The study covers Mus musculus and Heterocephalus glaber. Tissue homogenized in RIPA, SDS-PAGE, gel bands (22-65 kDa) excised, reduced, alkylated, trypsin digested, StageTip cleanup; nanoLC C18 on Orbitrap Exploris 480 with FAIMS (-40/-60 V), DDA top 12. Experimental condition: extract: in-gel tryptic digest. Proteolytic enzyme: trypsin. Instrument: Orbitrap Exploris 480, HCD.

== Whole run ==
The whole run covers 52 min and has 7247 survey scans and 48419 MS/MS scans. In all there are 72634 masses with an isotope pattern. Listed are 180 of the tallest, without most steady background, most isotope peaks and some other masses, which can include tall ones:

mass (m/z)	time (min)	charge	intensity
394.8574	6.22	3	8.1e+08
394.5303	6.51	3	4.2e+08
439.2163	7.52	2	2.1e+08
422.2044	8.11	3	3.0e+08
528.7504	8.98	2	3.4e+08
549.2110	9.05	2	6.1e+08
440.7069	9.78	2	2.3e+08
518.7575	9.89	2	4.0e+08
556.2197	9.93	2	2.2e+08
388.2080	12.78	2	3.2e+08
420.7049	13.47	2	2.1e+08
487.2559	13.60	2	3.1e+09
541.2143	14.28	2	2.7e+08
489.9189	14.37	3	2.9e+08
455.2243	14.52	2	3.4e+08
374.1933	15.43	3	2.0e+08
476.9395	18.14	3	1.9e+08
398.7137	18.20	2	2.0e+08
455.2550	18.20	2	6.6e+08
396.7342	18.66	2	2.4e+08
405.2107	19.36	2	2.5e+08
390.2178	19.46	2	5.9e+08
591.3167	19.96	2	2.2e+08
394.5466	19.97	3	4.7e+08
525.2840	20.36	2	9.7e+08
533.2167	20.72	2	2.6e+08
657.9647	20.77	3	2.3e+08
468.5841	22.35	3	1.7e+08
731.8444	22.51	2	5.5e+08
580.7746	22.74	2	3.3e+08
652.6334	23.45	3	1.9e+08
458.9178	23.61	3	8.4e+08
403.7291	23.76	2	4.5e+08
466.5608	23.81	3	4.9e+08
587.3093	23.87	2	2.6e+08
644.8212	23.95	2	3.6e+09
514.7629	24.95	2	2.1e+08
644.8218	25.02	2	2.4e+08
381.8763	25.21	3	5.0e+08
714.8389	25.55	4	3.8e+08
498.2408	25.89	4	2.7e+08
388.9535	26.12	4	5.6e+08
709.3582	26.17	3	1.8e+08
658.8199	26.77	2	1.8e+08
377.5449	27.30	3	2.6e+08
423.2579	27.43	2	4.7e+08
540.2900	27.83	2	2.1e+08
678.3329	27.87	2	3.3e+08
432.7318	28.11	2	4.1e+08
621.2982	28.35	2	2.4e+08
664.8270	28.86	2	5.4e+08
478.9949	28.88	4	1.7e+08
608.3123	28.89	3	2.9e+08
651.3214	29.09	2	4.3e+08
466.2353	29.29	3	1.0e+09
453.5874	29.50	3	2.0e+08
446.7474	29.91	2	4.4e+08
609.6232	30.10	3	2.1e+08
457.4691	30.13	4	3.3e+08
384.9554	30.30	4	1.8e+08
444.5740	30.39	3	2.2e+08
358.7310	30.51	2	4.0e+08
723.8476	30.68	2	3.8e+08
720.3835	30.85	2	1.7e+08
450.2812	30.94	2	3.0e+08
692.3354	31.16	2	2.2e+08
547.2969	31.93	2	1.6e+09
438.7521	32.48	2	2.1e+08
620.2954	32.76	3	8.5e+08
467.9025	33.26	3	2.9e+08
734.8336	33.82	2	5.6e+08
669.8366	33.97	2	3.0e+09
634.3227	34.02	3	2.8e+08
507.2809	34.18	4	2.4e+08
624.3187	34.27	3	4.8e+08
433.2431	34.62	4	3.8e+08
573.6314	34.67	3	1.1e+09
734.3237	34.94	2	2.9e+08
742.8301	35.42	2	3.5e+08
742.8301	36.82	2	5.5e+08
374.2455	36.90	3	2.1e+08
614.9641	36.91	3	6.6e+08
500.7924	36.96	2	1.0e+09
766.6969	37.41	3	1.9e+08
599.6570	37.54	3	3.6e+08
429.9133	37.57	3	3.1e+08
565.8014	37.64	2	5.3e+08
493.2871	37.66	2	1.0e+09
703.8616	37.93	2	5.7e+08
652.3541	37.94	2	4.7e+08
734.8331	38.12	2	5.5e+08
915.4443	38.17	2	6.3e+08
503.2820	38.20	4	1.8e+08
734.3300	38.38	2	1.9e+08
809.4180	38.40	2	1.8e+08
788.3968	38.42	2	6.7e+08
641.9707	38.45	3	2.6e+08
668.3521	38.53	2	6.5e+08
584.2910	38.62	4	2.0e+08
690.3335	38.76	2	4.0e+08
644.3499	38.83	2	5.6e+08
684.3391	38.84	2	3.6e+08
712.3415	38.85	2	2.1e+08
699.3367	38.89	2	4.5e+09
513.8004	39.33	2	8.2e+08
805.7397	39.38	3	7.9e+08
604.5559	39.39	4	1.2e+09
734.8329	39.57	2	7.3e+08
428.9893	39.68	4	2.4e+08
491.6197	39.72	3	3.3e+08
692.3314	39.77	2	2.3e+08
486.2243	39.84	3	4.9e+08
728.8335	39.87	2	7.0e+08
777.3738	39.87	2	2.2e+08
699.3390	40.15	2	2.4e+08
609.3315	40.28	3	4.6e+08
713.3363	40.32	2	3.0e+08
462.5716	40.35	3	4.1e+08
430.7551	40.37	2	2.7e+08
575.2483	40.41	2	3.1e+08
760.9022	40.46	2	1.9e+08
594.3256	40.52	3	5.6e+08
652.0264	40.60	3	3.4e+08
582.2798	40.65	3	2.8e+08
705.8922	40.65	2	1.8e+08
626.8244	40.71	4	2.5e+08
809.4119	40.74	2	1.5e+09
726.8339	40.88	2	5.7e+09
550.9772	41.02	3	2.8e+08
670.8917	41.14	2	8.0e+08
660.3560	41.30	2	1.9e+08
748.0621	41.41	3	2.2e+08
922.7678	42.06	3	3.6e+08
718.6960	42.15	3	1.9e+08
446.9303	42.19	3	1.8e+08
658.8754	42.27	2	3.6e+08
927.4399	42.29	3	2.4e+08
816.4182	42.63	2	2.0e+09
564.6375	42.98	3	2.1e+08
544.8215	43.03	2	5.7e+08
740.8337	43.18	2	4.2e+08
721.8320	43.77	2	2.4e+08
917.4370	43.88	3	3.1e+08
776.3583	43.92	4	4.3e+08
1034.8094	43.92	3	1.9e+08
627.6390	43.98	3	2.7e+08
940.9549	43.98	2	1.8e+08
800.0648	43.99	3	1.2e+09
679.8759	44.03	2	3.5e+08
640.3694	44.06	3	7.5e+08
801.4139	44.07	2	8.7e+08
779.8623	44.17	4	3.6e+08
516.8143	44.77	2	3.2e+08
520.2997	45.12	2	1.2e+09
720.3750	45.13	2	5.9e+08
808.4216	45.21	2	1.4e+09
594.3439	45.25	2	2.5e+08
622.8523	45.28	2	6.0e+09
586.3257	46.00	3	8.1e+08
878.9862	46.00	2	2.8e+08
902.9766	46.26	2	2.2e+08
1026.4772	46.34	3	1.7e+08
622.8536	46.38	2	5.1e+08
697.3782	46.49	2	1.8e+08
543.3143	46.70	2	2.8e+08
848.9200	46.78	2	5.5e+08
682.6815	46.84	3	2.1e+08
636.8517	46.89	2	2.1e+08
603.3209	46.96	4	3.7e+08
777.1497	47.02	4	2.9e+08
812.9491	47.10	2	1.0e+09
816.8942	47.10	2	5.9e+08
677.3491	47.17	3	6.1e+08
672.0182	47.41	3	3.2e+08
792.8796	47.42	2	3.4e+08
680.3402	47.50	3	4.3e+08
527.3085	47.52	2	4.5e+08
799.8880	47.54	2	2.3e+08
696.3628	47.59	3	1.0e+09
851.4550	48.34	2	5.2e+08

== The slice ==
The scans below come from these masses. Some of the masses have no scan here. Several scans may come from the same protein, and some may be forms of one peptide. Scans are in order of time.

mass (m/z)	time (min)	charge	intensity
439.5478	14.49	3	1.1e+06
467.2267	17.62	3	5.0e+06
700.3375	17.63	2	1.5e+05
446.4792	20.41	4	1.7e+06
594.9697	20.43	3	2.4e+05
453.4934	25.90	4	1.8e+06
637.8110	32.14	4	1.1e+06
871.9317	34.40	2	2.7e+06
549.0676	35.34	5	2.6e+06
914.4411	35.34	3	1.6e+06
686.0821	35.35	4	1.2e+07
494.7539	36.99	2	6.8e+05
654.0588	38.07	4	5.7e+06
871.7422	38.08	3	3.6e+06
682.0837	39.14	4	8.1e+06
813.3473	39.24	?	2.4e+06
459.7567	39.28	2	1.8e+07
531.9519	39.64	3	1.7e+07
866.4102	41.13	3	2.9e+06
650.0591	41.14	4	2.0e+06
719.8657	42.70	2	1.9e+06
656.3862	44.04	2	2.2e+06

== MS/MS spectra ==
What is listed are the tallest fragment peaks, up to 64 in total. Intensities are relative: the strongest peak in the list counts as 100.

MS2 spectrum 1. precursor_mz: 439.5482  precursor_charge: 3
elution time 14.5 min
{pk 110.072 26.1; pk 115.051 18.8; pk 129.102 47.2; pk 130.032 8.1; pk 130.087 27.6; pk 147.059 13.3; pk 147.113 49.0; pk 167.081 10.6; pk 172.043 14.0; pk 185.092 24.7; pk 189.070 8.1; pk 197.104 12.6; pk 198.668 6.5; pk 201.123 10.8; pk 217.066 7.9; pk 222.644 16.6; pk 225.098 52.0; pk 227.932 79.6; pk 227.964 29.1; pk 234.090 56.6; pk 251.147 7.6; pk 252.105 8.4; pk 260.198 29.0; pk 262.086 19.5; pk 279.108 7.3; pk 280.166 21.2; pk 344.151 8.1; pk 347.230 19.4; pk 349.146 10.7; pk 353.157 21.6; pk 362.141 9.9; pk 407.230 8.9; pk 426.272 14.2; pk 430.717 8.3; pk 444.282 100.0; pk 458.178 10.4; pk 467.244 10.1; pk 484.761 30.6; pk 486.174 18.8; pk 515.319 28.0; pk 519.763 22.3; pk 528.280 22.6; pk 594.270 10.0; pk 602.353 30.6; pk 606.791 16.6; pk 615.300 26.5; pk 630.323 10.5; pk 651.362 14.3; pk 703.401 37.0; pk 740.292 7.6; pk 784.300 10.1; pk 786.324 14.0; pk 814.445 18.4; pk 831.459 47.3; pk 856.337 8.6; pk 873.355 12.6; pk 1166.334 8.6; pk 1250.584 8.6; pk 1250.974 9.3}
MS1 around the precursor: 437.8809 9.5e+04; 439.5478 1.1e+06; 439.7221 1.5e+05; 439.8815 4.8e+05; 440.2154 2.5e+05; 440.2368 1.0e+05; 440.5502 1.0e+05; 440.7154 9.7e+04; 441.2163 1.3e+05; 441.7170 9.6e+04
Rank 1: SC(pam)SHQTSAPSLK, good, 90%
Fragment annotation: y1 +K at 147.113, y2 +L at 260.198, y3 +S at 347.230, y4 +P at 444.282, y4++ at 222.644, y5 +A at 515.319, y6 +S at 602.353, y7 +T at 703.401, y8 +Q at 831.459, y9++ +H at 484.761, y10++ +S at 528.280, y11++ +C(pam) at 615.300, b2 +SC(pam) at 262.086, b4 +SH at 486.174, b8 at 873.355, y1-H2O at 129.102, y1-NH3 at 130.087, y4-H2O at 426.272, y8-H2O++ at 407.230, y10-NH3++ at 519.763, y11-NH3++ at 606.791, b7-H2O at 784.300, a2 at 234.090, PS-H2O internal at 167.081, PS internal at 185.092, SH-CO internal at 197.104, SL internal at 201.123, SH internal at 225.098, SHQ internal at 353.157, H immonium at 110.072

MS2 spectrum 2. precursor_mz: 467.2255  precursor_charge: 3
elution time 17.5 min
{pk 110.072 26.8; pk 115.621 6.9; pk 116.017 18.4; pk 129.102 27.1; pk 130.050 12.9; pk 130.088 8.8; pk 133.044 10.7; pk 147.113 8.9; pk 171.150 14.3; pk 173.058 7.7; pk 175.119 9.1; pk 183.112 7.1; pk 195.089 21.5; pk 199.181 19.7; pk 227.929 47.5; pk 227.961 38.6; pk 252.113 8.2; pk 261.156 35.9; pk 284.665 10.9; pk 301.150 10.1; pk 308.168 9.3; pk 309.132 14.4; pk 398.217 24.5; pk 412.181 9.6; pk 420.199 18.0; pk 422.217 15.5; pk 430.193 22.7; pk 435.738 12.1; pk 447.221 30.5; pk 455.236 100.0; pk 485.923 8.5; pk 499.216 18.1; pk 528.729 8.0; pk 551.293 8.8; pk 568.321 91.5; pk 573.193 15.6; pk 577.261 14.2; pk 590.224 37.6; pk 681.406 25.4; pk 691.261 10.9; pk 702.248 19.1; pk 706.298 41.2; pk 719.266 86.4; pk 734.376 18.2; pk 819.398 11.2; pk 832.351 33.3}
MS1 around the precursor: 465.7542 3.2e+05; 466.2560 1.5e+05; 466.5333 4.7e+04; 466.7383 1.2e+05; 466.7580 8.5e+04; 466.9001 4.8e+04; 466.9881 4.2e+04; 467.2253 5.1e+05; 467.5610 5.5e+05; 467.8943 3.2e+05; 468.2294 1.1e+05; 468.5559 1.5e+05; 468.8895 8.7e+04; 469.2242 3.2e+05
Rank 1: KGDEC(cam)ELLGHNK, firm, 99%
Fragment annotation: y1 +K at 147.113, y2 +N at 261.156, y3 +H at 398.217, y4 +G at 455.236, y5 +L at 568.321, y5++ at 284.665, y6 +L at 681.406, b3 +KGD at 301.150, b4 +E at 430.193, b5 +C(cam) at 590.224, b6 +E at 719.266, b7 +L at 832.351, y1-H2O at 129.102, y1-NH3 at 130.088, y5-NH3 at 551.293, b4-H2O at 412.181, b5-NH3 at 573.193, GD internal at 173.058, GH internal at 195.089, GHN internal at 309.132, LGHN internal at 422.217, H immonium at 110.072, C(cam) immonium at 133.044

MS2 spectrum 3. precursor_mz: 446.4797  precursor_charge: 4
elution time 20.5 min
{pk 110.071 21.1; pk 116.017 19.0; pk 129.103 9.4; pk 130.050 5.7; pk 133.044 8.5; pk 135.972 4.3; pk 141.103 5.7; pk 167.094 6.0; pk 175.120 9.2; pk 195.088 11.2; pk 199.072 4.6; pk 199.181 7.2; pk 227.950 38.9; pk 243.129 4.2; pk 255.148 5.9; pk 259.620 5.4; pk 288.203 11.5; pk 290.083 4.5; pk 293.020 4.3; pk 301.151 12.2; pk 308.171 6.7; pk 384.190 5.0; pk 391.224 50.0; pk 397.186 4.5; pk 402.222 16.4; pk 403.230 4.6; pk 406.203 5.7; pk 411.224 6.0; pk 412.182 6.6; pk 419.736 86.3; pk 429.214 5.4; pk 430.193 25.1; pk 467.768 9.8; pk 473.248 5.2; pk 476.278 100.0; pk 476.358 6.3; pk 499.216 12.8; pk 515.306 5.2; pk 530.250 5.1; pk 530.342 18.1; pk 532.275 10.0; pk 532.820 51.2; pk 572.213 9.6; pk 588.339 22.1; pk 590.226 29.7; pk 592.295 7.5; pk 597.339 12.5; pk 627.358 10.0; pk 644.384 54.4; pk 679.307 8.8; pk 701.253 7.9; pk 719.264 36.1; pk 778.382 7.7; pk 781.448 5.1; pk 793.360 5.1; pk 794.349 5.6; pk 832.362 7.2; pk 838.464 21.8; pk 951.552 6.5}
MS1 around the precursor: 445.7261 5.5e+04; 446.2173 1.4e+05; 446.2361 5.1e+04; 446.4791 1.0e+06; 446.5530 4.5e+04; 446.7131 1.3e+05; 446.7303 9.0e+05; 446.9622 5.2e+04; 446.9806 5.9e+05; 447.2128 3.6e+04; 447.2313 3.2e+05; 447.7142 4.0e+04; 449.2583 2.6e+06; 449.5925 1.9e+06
Relative to scan 2, the neutral mass is about 383.24 Da heavier. The peaks in common include that scan's b3, b4, b5 and b6. Shifted by that mass: scan 2's y1 to 530.342 (y4 here), y2 to 644.384 (y5 here), y3 to 781.448 (y6 here), y4 to 838.464 (y7 here), y5 to 951.552 (y8 here).
Rank 1: KGDEC(cam)ELLGHNKNIR, firm, 99%
Fragment annotation: y1 +R at 175.120, y2 +I at 288.203, y4 +KN at 530.342, y5 +N at 644.384, y6 +H at 781.448, y6++ at 391.224, y7 +G at 838.464, y7++ at 419.736, y8 +L at 951.552, y8++ at 476.278, y9++ +L at 532.820, y10++ +E at 597.339, b3 +KGD at 301.151, b4 +E at 430.193, b5 +C(cam) at 590.226, b6 +E at 719.264, y5-NH3 at 627.358, y7-NH3++ at 411.224, y8-NH3++ at 467.768, y10-H2O++ at 588.339, b4-H2O at 412.182, b5-H2O at 572.213, b6-H2O at 701.253, GH-CO internal at 167.094, GH internal at 195.088, EC(cam) internal at 290.083, LGH internal at 308.171, H immonium at 110.071, C(cam) immonium at 133.044

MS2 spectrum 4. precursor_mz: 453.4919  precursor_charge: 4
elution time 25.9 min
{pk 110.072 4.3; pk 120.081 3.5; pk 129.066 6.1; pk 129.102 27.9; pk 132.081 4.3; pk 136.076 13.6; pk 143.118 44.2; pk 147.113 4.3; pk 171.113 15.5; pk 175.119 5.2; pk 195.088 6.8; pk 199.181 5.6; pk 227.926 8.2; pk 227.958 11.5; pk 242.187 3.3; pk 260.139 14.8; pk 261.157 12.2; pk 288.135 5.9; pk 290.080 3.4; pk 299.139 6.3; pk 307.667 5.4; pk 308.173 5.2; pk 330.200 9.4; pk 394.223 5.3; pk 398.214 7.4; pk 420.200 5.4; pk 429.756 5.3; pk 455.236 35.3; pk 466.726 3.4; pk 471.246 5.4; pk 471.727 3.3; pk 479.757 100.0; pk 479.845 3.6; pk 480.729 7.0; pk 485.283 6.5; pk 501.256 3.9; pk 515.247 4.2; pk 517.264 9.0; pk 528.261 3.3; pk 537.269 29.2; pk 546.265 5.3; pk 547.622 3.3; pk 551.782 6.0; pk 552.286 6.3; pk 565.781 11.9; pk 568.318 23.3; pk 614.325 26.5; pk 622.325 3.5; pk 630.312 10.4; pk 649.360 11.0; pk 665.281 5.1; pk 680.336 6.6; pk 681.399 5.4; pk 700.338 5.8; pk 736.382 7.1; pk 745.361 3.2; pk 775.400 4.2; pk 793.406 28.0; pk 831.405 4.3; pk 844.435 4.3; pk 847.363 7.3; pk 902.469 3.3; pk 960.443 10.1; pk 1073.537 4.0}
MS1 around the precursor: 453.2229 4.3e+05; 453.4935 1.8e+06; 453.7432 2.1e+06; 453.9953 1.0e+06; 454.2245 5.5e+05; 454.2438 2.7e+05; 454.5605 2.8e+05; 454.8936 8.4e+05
Against scan 2, this peptide measures about 411.28 Da heavier. Shared peaks include scan 2's y1, y2, y3, y4, y5 and y6.
Rank 1: GILKKGDEC(cam)ELLGHNK, firm, 99%
Fragment annotation: y1 +K at 147.113, y2 +N at 261.157, y3 +H at 398.214, y4 +G at 455.236, y5 +L at 568.318, y6 +L at 681.399, y12++ at 700.338, y14+++ +LK at 547.622, b2 +GI at 171.113, b9++ at 501.256, b10++ +E at 565.781, b11++ +L at 622.325, y1-H2O at 129.102, y7-NH3 at 793.406, a2 at 143.118, LGH internal at 308.173, H immonium at 110.072

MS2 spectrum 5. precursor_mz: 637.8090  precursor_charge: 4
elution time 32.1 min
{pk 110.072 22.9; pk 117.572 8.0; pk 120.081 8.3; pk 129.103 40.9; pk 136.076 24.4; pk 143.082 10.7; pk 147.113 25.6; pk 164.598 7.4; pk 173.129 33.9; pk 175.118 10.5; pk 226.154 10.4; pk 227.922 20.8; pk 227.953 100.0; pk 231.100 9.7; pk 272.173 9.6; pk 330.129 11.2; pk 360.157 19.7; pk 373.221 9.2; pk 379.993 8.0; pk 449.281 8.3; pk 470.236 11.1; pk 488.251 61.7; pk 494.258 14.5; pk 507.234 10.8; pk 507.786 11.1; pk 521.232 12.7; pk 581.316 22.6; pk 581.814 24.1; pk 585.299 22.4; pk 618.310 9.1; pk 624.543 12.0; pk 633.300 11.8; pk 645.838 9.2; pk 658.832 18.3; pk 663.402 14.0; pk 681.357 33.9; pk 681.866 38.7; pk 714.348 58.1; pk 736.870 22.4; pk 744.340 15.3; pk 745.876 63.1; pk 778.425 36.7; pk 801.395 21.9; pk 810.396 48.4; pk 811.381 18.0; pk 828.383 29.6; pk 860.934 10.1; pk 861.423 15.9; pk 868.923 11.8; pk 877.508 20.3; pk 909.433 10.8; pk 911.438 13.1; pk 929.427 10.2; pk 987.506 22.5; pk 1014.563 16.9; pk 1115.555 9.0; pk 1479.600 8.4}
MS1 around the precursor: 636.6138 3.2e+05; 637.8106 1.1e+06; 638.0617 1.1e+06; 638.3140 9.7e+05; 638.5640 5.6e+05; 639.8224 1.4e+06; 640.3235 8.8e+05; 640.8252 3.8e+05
Rank 1: KPFDPENTEEAEFHVDKSTTVK, firm, 99%
Fragment annotation: y1 +K at 147.113, y6 at 663.402, y7 +D at 778.425, y8 +V at 877.508, y9 +H at 1014.563, y9++ at 507.786, y10++ +F at 581.316, y11++ +E at 645.838, y12++ +A at 681.357, y13++ +E at 745.876, y14++ +E at 810.396, y15++ +T at 860.934, b2 +KP at 226.154, b3 +F at 373.221, b4 +D at 488.251, b5 +P at 585.299, b6 +E at 714.348, b7 +N at 828.383, b8 +T at 929.427, y1-H2O at 129.103, y13-H2O++ at 736.870, y14-H2O++ at 801.395, y16-NH3++ at 909.433, b4-H2O at 470.236, b8-H2O at 911.438, b9-NH3++ at 521.232, parent-H2O++++ at 633.300, EEA internal at 330.129, PFD internal at 360.157, H immonium at 110.072, F immonium at 120.081, y10++ isotope at 581.814

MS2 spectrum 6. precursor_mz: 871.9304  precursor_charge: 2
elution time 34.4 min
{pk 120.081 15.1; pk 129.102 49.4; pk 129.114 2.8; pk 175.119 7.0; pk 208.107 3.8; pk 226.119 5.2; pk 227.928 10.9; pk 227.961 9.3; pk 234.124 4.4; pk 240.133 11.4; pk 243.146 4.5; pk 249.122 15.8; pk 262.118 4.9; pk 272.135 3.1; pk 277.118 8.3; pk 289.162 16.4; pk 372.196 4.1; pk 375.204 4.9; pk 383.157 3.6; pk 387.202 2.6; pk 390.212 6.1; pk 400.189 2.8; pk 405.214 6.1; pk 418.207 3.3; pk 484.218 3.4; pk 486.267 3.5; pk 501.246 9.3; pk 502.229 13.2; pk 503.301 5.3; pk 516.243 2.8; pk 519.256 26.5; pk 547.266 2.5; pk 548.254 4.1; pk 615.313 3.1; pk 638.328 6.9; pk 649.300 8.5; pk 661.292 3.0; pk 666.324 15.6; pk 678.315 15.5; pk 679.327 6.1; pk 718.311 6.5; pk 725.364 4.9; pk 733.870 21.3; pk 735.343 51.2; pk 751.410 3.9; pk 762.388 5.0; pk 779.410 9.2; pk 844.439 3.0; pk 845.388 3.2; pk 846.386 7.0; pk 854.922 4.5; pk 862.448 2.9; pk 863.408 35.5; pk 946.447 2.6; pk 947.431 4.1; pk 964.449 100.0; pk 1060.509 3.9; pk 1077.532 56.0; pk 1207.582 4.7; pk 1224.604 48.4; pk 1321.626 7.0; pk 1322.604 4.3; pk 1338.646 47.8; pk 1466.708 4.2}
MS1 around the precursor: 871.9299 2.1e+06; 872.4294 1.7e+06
Rank 1: FEKNFITQGPYENR, firm, 99%
Fragment annotation: y1 +R at 175.119, y2 +N at 289.162, y3 +E at 418.207, y5 +PY at 678.315, y6 +G at 735.343, y7 +Q at 863.408, y8 +T at 964.449, y9 +I at 1077.532, y10 +F at 1224.604, y11 +N at 1338.646, y12++ +K at 733.870, b2 +FE at 277.118, b3 +K at 405.214, b4 +N at 519.256, b5 +F at 666.324, b6 +I at 779.410, y2-NH3 at 272.135, y5-NH3 at 661.292, y6-NH3 at 718.311, y7-H2O at 845.388, y8-NH3 at 947.431, y9-NH3 at 1060.509, y10-NH3 at 1207.582, y11-NH3 at 1321.626, y12-NH3++ at 725.364, b3-H2O at 387.202, b4-H2O at 501.246, b4-NH3 at 502.229, b5-NH3 at 649.300, b6-NH3 at 762.388, b7-H2O at 862.448, a2 at 249.122, a5 at 638.328, a6 at 751.410, NF-CO internal at 234.124, KN internal at 243.146, NF internal at 262.118, NFI internal at 375.204, KNF internal at 390.212, KNFI internal at 503.301, F immonium at 120.081, R immonium at 129.114

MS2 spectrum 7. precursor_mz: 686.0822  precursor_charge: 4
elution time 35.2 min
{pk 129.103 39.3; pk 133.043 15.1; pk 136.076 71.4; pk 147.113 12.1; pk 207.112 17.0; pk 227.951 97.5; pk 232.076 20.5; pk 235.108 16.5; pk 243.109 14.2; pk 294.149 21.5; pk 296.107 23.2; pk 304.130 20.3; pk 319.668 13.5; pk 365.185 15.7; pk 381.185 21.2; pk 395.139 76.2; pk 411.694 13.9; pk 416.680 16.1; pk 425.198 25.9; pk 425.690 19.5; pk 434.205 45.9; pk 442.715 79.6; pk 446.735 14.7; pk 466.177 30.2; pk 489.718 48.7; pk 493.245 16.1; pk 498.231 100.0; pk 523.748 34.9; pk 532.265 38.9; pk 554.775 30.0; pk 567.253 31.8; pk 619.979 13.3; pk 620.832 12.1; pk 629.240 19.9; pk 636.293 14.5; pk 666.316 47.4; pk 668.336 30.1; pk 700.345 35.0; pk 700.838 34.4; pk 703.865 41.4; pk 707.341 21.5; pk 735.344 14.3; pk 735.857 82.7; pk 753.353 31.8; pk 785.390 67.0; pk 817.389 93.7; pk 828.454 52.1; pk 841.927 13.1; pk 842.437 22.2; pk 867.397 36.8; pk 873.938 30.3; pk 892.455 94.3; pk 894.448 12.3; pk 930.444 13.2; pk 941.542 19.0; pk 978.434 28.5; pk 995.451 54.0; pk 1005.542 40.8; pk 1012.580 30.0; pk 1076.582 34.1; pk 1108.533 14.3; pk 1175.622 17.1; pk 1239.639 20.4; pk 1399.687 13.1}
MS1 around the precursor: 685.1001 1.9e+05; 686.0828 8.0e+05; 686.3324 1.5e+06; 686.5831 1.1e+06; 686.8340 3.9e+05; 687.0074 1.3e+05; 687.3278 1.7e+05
Rank 1: KDHADVSNQLYAC(cam)YAIGKDVQAM(ox)K, firm, 99%
Fragment annotation: y1 +K at 147.113, y2 +M(ox) at 294.149, y3 +A at 365.185, y4 +Q at 493.245, y6 +DV at 707.341, y8 +GK at 892.455, y8++ at 446.735, y9 +I at 1005.542, y10 +A at 1076.582, y11 +Y at 1239.639, y12 +C(cam) at 1399.687, y12++ at 700.345, y13++ +A at 735.857, y14++ +Y at 817.389, y15++ +L at 873.938, b3 +KDH at 381.185, b5 +AD at 567.253, b6 +V at 666.316, b7 +S at 753.353, b8 +N at 867.397, b8++ at 434.205, b9 +Q at 995.451, b9++ at 498.231, b10 +L at 1108.533, b10++ at 554.775, y1-H2O at 129.103, y8-CH4SO at 828.454, y9-CH4SO at 941.542, y10-CH4SO at 1012.580, y12-CH4SO++ at 668.336, y14-CH4SO++ at 785.390, y15-CH4SO++ at 841.927, b7-H2O at 735.344, b8-H2O++ at 425.198, b8-NH3++ at 425.690, b9-NH3 at 978.434, b9-NH3++ at 489.718, YA-CO internal at 207.112, AC(cam) internal at 232.076, YA internal at 235.108, NQ internal at 243.109, YAC(cam) internal at 395.139, AC(cam)YA internal at 466.177, C(cam) immonium at 133.043, Y immonium at 136.076, y15-CH4SO++ isotope at 842.437

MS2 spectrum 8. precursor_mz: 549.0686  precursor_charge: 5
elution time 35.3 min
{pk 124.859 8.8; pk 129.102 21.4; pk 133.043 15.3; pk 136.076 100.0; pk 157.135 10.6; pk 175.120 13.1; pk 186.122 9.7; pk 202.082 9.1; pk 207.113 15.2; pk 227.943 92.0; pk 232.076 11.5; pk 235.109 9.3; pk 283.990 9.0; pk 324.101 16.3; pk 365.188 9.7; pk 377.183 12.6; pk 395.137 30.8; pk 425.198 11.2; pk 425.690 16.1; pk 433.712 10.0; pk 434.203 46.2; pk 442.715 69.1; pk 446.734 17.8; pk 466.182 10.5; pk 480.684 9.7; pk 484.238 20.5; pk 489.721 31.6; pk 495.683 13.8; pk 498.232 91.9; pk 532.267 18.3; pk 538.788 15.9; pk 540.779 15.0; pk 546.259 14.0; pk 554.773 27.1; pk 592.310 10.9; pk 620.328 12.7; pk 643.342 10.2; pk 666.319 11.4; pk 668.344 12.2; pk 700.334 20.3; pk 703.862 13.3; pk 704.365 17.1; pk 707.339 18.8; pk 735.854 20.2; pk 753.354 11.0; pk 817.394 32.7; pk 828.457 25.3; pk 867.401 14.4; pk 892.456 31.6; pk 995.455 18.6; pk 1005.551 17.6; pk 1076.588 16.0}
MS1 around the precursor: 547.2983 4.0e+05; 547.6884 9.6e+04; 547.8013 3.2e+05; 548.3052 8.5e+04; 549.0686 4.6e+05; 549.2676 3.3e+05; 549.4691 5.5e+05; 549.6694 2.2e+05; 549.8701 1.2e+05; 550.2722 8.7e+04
The same neutral mass as scan 7, at another charge and at about the same time. Shared peaks include scan 7's y6, y8, y8++, y9, y10, y12++, y13++ and y14++.
Rank 1: KDHADVSNQLYAC(cam)YAIGKDVQAM(ox)K, firm, 99%
Fragment annotation: y3 +AM(ox)K at 365.188, y5 +VQ at 592.310, y6 +D at 707.339, y8 +GK at 892.456, y8++ at 446.734, y9 +I at 1005.551, y10 +A at 1076.588, y10++ at 538.788, y11++ +Y at 620.328, y12++ +C(cam) at 700.334, y13++ +A at 735.854, y14++ +Y at 817.394, b6 at 666.319, b7 +S at 753.354, b7++ at 377.183, b8 +N at 867.401, b8++ at 434.203, b9 +Q at 995.455, b9++ at 498.232, b10++ +L at 554.773, y1-H2O at 129.102, y6-CH4SO at 643.342, y8-CH4SO at 828.457, y12-CH4SO++ at 668.344, y13-CH4SO++ at 703.862, b8-H2O++ at 425.198, b8-NH3++ at 425.690, b9-NH3++ at 489.721, b10-NH3++ at 546.259, GK internal at 186.122, SN internal at 202.082, YA-CO internal at 207.113, AC(cam) internal at 232.076, YA internal at 235.109, C(cam)Y internal at 324.101, YAC(cam) internal at 395.137, C(cam) immonium at 133.043, Y immonium at 136.076, y13-CH4SO++ isotope at 704.365

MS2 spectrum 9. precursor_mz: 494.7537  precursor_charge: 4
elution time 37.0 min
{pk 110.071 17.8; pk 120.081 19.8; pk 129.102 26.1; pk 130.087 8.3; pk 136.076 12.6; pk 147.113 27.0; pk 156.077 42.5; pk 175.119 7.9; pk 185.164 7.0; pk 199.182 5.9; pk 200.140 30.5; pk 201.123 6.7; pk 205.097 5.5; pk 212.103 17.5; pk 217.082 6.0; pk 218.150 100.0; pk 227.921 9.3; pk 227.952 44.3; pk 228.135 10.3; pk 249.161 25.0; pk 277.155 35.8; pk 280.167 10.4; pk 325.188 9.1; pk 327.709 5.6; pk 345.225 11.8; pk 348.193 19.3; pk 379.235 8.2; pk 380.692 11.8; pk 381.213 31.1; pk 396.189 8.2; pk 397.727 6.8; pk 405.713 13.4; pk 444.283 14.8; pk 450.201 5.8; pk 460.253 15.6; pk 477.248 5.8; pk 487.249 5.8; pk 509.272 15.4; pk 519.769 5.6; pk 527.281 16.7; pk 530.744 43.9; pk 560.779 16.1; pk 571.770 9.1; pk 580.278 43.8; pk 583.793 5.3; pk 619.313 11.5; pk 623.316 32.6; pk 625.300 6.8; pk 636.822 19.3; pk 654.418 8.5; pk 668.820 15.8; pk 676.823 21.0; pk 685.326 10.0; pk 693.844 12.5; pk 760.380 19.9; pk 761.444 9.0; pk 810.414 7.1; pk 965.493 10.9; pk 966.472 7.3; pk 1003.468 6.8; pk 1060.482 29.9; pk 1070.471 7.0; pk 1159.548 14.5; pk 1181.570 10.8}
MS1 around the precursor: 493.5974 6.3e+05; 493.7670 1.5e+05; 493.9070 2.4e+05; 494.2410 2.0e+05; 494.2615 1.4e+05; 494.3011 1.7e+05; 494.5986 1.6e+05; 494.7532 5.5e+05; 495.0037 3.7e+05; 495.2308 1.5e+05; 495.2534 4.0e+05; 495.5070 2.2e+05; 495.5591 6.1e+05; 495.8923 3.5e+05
Rank 1: IPQSTLSEFYPRDSAKH, good, 90%
Fragment annotation: y1 +H at 156.077, y7 at 810.414, y7++ at 405.713, y8++ +Y at 487.249, y9++ +F at 560.779, y10++ +E at 625.300, y11++ +S at 668.820, b5 at 527.281, b5-H2O at 509.272, H immonium at 110.071, F immonium at 120.081, Y immonium at 136.076

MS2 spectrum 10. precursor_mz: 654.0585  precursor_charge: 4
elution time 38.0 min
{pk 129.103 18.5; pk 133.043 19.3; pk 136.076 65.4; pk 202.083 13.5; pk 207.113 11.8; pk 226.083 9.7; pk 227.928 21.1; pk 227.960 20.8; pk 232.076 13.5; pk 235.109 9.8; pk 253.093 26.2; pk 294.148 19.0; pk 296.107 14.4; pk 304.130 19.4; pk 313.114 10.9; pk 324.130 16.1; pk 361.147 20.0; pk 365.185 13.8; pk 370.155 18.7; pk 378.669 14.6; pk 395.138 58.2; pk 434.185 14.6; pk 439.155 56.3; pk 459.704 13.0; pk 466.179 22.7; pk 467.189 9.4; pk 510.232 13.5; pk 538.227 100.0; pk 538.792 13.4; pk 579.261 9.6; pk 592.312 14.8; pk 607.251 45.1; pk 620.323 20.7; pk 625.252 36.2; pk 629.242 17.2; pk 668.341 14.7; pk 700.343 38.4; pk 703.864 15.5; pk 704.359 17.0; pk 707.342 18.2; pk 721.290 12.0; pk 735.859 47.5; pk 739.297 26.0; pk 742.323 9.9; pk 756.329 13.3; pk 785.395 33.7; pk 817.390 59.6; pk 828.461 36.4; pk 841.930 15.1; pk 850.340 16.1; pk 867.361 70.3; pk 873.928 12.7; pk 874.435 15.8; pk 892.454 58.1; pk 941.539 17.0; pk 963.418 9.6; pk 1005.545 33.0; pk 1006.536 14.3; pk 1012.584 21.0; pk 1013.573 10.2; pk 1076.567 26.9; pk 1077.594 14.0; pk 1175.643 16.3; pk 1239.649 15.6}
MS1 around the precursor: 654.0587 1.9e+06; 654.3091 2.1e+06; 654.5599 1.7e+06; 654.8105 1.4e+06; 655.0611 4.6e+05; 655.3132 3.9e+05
Against scan 7, the neutral mass is about 128.09 Da lighter. Recurring here: that scan's y8, y9, y10, y11, y12++, y13++, y14++ and y15++. Shifted by that mass: scan 7's b3 to 253.093 (b2 here), b5 to 439.155 (b4 here), b6 to 538.227 (b5 here), b7 to 625.252 (b6 here), b8 to 739.297 (b7 here).
Rank 1: DHADVSNQLYAC(cam)YAIGKDVQAM(ox)K, firm, 99%
Fragment annotation: y2 +M(ox)K at 294.148, y3 +A at 365.185, y5 +VQ at 592.312, y6 +D at 707.342, y8 +GK at 892.454, y9 +I at 1005.545, y10 +A at 1076.567, y10++ at 538.792, y11 +Y at 1239.649, y11++ at 620.323, y12++ +C(cam) at 700.343, y13++ +A at 735.859, y14++ +Y at 817.390, y15++ +L at 873.928, b2 +DH at 253.093, b3 +A at 324.130, b4 +D at 439.155, b5 +V at 538.227, b6 +S at 625.252, b7 +N at 739.297, b7++ at 370.155, b8 +Q at 867.361, b8++ at 434.185, y1-H2O at 129.103, y8-CH4SO at 828.461, y8-H2O at 874.435, y9-CH4SO at 941.539, y10-CH4SO at 1012.584, y11-CH4SO at 1175.643, y12-CH4SO++ at 668.341, y13-CH4SO++ at 703.864, y14-CH4SO++ at 785.395, y15-CH4SO++ at 841.930, b6-H2O at 607.251, b6-H2O++ at 304.130, b7-H2O at 721.290, b7-H2O++ at 361.147, b8-NH3 at 850.340, b9-NH3 at 963.418, a5 at 510.232, SN internal at 202.083, YA-CO internal at 207.113, AC(cam) internal at 232.076, YA internal at 235.109, YAC(cam) internal at 395.138, AC(cam)YA internal at 466.179, C(cam) immonium at 133.043, Y immonium at 136.076, y13-CH4SO++ isotope at 704.359

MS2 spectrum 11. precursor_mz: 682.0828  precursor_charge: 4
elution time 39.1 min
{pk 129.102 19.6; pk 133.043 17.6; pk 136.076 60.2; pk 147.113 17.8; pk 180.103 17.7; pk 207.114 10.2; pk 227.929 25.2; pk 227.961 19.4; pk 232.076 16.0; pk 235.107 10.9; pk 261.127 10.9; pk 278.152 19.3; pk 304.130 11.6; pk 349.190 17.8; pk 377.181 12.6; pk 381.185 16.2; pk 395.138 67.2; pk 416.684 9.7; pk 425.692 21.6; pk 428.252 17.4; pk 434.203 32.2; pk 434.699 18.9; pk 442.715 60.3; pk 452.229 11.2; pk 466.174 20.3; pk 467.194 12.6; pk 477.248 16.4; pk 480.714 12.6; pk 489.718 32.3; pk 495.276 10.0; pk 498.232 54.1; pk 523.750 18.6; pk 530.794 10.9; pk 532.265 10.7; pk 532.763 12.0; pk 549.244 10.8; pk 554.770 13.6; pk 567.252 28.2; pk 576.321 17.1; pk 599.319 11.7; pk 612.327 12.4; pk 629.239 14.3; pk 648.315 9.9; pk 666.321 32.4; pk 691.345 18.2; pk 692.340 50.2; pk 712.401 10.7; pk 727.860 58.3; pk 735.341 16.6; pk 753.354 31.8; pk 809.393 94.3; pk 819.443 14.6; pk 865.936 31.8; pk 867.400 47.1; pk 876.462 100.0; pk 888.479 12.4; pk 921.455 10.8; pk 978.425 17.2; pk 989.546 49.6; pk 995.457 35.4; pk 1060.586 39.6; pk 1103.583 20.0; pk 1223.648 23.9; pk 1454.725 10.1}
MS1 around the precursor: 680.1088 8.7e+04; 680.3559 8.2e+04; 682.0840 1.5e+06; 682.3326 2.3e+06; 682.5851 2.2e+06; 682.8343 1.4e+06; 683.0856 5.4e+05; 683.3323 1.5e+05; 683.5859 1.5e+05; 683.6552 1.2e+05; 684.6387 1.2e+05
Relative to scan 7, this peptide measures about 16.00 Da lighter. The peaks in common include that scan's b6, b7, b8, b8++, b9, b9++, b10++ and y1. Moved by the same mass: scan 7's y2 to 278.152, y3 to 349.190, y4 to 477.248, y6 to 691.345, y8 to 876.462.
Rank 1: KDHADVSNQLYAC(cam)YAIGKDVQAMK, firm, 99%
Fragment annotation: y1 +K at 147.113, y2 +M at 278.152, y3 +A at 349.190, y4 +Q at 477.248, y5 +V at 576.321, y6 +D at 691.345, y7 +K at 819.443, y8 +G at 876.462, y9 +I at 989.546, y9++ at 495.276, y10 +A at 1060.586, y10++ at 530.794, y11 +Y at 1223.648, y11++ at 612.327, y12++ +C(cam) at 692.340, y13 +A at 1454.725, y13++ at 727.860, y14++ +Y at 809.393, y15++ +L at 865.936, b3 +KDH at 381.185, b4 +A at 452.229, b5 +D at 567.252, b6 +V at 666.321, b7 +S at 753.354, b7++ at 377.181, b8 +N at 867.400, b8++ at 434.203, b9 +Q at 995.457, b9++ at 498.232, b10++ +L at 554.770, y1-H2O at 129.102, y2-NH3 at 261.127, y16-NH3++ at 921.455, b5-H2O at 549.244, b6-H2O at 648.315, b7-H2O at 735.341, b8-NH3++ at 425.692, b9-NH3 at 978.425, b9-NH3++ at 489.718, YA-CO internal at 207.114, AC(cam) internal at 232.076, YA internal at 235.107, YAC(cam) internal at 395.138, AC(cam)YA internal at 466.174, C(cam) immonium at 133.043, Y immonium at 136.076

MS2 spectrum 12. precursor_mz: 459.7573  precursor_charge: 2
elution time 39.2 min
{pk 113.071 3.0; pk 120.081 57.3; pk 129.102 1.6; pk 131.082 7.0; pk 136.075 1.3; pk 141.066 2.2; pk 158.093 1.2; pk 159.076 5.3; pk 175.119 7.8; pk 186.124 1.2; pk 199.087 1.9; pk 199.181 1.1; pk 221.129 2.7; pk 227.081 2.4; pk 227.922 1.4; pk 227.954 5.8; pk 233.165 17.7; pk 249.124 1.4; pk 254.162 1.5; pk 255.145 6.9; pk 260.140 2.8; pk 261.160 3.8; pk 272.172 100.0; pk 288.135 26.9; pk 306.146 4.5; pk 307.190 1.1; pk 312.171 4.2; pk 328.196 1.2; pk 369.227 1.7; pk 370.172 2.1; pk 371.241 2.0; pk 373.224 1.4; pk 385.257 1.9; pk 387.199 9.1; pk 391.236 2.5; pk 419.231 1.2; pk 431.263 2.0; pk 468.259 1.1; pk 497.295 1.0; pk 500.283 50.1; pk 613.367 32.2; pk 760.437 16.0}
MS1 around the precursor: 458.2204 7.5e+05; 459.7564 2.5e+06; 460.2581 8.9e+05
Rank 1: ASFDPILR, speculative, 30%; or another sequence or form, fair, 70%
Fragment annotation: y1 +R at 175.119, y5 at 613.367, y5++ at 307.190, y6 +F at 760.437, b2 +AS at 159.076, b3 +F at 306.146, y1-NH3 at 158.093, b2-H2O at 141.066, b3-H2O at 288.135, a2 at 131.082, F immonium at 120.081

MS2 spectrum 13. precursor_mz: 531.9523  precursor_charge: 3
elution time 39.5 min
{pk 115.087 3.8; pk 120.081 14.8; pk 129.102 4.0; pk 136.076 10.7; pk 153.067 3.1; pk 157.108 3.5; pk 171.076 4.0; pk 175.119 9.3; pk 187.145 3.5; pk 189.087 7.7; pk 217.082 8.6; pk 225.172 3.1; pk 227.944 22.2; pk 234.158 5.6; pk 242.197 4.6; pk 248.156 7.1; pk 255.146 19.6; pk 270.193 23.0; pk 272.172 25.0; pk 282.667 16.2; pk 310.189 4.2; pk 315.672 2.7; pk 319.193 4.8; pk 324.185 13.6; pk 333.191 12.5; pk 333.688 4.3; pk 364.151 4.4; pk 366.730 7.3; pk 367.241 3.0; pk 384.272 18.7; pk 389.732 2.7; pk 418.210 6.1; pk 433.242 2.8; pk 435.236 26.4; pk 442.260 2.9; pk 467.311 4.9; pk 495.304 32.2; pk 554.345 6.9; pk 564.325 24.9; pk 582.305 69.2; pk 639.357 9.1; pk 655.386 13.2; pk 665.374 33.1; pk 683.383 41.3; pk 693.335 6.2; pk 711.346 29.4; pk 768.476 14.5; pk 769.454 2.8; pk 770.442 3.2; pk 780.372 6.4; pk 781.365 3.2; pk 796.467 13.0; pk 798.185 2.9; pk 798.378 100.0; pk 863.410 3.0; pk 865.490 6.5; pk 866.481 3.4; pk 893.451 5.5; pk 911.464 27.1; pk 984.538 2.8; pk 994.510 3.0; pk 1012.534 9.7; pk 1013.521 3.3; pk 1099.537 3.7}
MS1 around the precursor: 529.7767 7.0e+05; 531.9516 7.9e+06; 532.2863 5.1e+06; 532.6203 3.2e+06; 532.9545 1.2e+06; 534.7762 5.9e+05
Rank 1: RIPQSTLSEFYPR, firm, 99%
Fragment annotation: y1 +R at 175.119, y2 +P at 272.172, y3 +Y at 435.236, y4 +F at 582.305, y5 +E at 711.346, y6 +S at 798.378, y7 +L at 911.464, y9 +ST at 1099.537, b2 +RI at 270.193, b3 +P at 367.241, b4 +Q at 495.304, b4++ at 248.156, b6 +ST at 683.383, b7 +L at 796.467, b9 +SE at 1012.534, y1-H2O at 157.108, y2-NH3 at 255.146, y3-NH3 at 418.210, y5-H2O at 693.335, y6-H2O at 780.372, y7-H2O at 893.451, b5-H2O at 564.325, b5-H2O++ at 282.667, b6-H2O at 665.374, b6-H2O++ at 333.191, b7-H2O++ at 389.732, b8-H2O at 865.490, b8-NH3 at 866.481, a2 at 242.197, a4 at 467.311, a6 at 655.386, a7 at 768.476, ST-H2O internal at 171.076, ST internal at 189.087, SE internal at 217.082, SEF internal at 364.151, F immonium at 120.081, Y immonium at 136.076

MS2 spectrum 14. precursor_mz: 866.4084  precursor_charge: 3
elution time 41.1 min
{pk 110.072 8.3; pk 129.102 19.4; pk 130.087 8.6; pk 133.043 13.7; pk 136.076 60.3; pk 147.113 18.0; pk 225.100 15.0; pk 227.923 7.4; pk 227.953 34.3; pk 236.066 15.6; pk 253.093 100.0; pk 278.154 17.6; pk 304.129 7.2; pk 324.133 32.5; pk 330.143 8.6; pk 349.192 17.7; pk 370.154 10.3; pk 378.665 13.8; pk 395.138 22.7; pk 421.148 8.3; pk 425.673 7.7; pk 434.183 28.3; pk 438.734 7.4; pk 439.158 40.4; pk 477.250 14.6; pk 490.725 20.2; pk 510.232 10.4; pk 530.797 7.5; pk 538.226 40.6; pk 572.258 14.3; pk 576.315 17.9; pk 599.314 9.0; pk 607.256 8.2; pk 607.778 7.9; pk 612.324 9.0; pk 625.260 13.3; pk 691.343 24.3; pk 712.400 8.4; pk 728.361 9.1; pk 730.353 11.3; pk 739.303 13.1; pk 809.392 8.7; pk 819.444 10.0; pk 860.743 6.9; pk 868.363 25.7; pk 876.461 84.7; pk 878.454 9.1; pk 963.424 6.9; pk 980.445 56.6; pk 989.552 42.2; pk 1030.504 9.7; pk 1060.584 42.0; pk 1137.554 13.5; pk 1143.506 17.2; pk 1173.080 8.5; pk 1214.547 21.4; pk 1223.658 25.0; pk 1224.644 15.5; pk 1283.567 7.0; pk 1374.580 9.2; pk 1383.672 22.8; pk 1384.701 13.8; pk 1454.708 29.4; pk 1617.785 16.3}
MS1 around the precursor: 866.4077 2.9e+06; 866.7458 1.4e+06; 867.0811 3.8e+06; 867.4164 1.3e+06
Against scan 10, the neutral mass is about 16.00 Da lighter. The peaks in common include scan 10's b2, b3, b4, b5, b6, b7, b7++ and b8++. Moved by the same mass: that scan's y2 to 278.154, y3 to 349.192, y5 to 576.315, y6 to 691.343, y8 to 876.461.
Rank 1: DHADVSNQLYAC(cam)YAIGKDVQAMK, firm, 99%
Fragment annotation: y1 +K at 147.113, y2 +M at 278.154, y3 +A at 349.192, y4 +Q at 477.250, y5 +V at 576.315, y6 +D at 691.343, y7 +K at 819.444, y8 +G at 876.461, y8++ at 438.734, y9 +I at 989.552, y10 +A at 1060.584, y10++ at 530.797, y11 +Y at 1223.658, y11++ at 612.324, y12 +C(cam) at 1383.672, y13 +A at 1454.708, y14 +Y at 1617.785, y14++ at 809.392, y18++ at 1030.504, y20++ +DV at 1137.554, y21++ +A at 1173.080, b2 +DH at 253.093, b3 +A at 324.133, b4 +D at 439.158, b5 +V at 538.226, b6 +S at 625.260, b7 +N at 739.303, b7++ at 370.154, b8++ +Q at 434.183, b9 +L at 980.445, b9++ at 490.725, b10 +Y at 1143.506, b10++ at 572.258, b11 +A at 1214.547, b11++ at 607.778, b12 +C(cam) at 1374.580, y1-H2O at 129.102, y1-NH3 at 130.087, b4-H2O at 421.148, b6-H2O at 607.256, b6-H2O++ at 304.129, b8-NH3++ at 425.673, b9-NH3 at 963.424, a2 at 225.100, a5 at 510.232, parent-NH3+++ at 860.743, SNQ internal at 330.143, YAC(cam) internal at 395.138, H immonium at 110.072, C(cam) immonium at 133.043, Y immonium at 136.076

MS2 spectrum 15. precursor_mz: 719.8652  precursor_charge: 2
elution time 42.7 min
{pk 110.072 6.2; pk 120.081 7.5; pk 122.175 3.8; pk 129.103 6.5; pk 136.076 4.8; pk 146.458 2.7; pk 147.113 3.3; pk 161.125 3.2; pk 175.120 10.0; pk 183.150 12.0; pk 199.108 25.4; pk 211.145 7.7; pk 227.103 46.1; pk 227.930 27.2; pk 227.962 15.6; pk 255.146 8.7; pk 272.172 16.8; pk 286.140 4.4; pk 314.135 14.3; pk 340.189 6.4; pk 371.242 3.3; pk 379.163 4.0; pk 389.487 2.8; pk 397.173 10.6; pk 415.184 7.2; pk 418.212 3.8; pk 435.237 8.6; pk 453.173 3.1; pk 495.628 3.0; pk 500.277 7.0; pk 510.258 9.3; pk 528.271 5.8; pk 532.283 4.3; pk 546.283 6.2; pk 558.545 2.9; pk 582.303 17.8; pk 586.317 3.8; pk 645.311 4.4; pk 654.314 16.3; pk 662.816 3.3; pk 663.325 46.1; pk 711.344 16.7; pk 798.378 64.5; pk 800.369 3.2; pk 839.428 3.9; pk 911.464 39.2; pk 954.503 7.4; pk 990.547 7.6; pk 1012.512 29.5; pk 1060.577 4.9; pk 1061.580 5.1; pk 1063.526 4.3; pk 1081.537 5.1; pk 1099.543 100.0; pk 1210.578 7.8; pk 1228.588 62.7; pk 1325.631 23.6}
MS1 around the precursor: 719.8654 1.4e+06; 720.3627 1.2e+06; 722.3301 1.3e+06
Compared with scan 13, this peptide measures about 155.12 Da lighter. Recurring here: that scan's y1, y2, y3, y4, y5, y6, y7 and y9. Moved by the same mass: scan 13's b4 to 340.189 (b3 here), b6 to 528.271 (b5 here).
Rank 1: IPQ(deam)STLSEFYPR, firm, 99%
Fragment annotation: y1 +R at 175.120, y2 +P at 272.172, y3 +Y at 435.237, y4 +F at 582.303, y5 +E at 711.344, y6 +S at 798.378, y7 +L at 911.464, y8 +T at 1012.512, y9 +S at 1099.543, y10 +Q(deam) at 1228.588, y11 +P at 1325.631, y11++ at 663.325, b2 +IP at 211.145, b3 +Q(deam) at 340.189, b5 +ST at 528.271, y2-NH3 at 255.146, y3-NH3 at 418.212, y9-H2O at 1081.537, y10-H2O at 1210.578, y11-H2O++ at 654.314, b5-H2O at 510.258, a2 at 183.150, PQ(deam)-CO internal at 199.108, PQ(deam) internal at 227.103, PQ(deam)S internal at 314.135, PQ(deam)ST internal at 415.184, F immonium at 120.081, Y immonium at 136.076

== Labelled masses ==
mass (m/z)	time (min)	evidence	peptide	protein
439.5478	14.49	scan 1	SC(pam)SHQTSAPSLK	Rragc
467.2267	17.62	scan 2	KGDEC(cam)ELLGHNK	Tufm
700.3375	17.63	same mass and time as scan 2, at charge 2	KGDEC(cam)ELLGHNK	Tufm
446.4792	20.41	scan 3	KGDEC(cam)ELLGHNKNIR	Tufm
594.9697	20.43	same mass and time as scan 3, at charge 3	KGDEC(cam)ELLGHNKNIR	Tufm
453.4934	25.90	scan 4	GILKKGDEC(cam)ELLGHNK	Tufm
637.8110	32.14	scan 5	KPFDPENTEEAEFHVDKSTTVK	Serpina1b
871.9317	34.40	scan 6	FEKNFITQGPYENR	Atp6v1b2 (or a close relative)
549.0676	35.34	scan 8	KDHADVSNQLYAC(cam)YAIGKDVQAM(ox)K	Atp6v1b2
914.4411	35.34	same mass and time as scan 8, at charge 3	KDHADVSNQLYAC(cam)YAIGKDVQAM(ox)K	Atp6v1b2
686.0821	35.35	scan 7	KDHADVSNQLYAC(cam)YAIGKDVQAM(ox)K	Atp6v1b2
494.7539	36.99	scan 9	IPQSTLSEFYPRDSAKH	Atp6v1b2
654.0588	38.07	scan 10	DHADVSNQLYAC(cam)YAIGKDVQAM(ox)K	Atp6v1b2
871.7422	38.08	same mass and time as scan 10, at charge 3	DHADVSNQLYAC(cam)YAIGKDVQAM(ox)K	Atp6v1b2
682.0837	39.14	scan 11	KDHADVSNQLYAC(cam)YAIGKDVQAMK	Atp6v1b2
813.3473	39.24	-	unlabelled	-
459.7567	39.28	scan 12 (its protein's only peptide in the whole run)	ASFDPILR (only a guess)	C2cd6, if the peptide is right (rests on one peptide)
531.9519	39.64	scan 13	RIPQSTLSEFYPR	Atp6v1b2
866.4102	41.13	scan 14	DHADVSNQLYAC(cam)YAIGKDVQAMK	Atp6v1b2
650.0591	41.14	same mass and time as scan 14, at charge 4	DHADVSNQLYAC(cam)YAIGKDVQAMK	Atp6v1b2
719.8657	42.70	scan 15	IPQ(deam)STLSEFYPR	Atp6v1b2
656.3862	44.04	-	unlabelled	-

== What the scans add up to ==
- Scans 2, 3 and 4: 3 peptides of Elongation factor Tu, mitochondrial (Tufm, Q8BFR5, Mus musculus). These scans cover residues 282-300 of its 452 residues.
- Scans 6, 7, 8, 9, 10, 11, 13, 14 and 15: 6 peptides of V-type proton ATPase subunit B, brain isoform (Atp6v1b2, P62814, Mus musculus). These scans cover residues 413-436, 458-471 and 494-511 of its 511 residues. 1 of the peptides could also come from a close relative.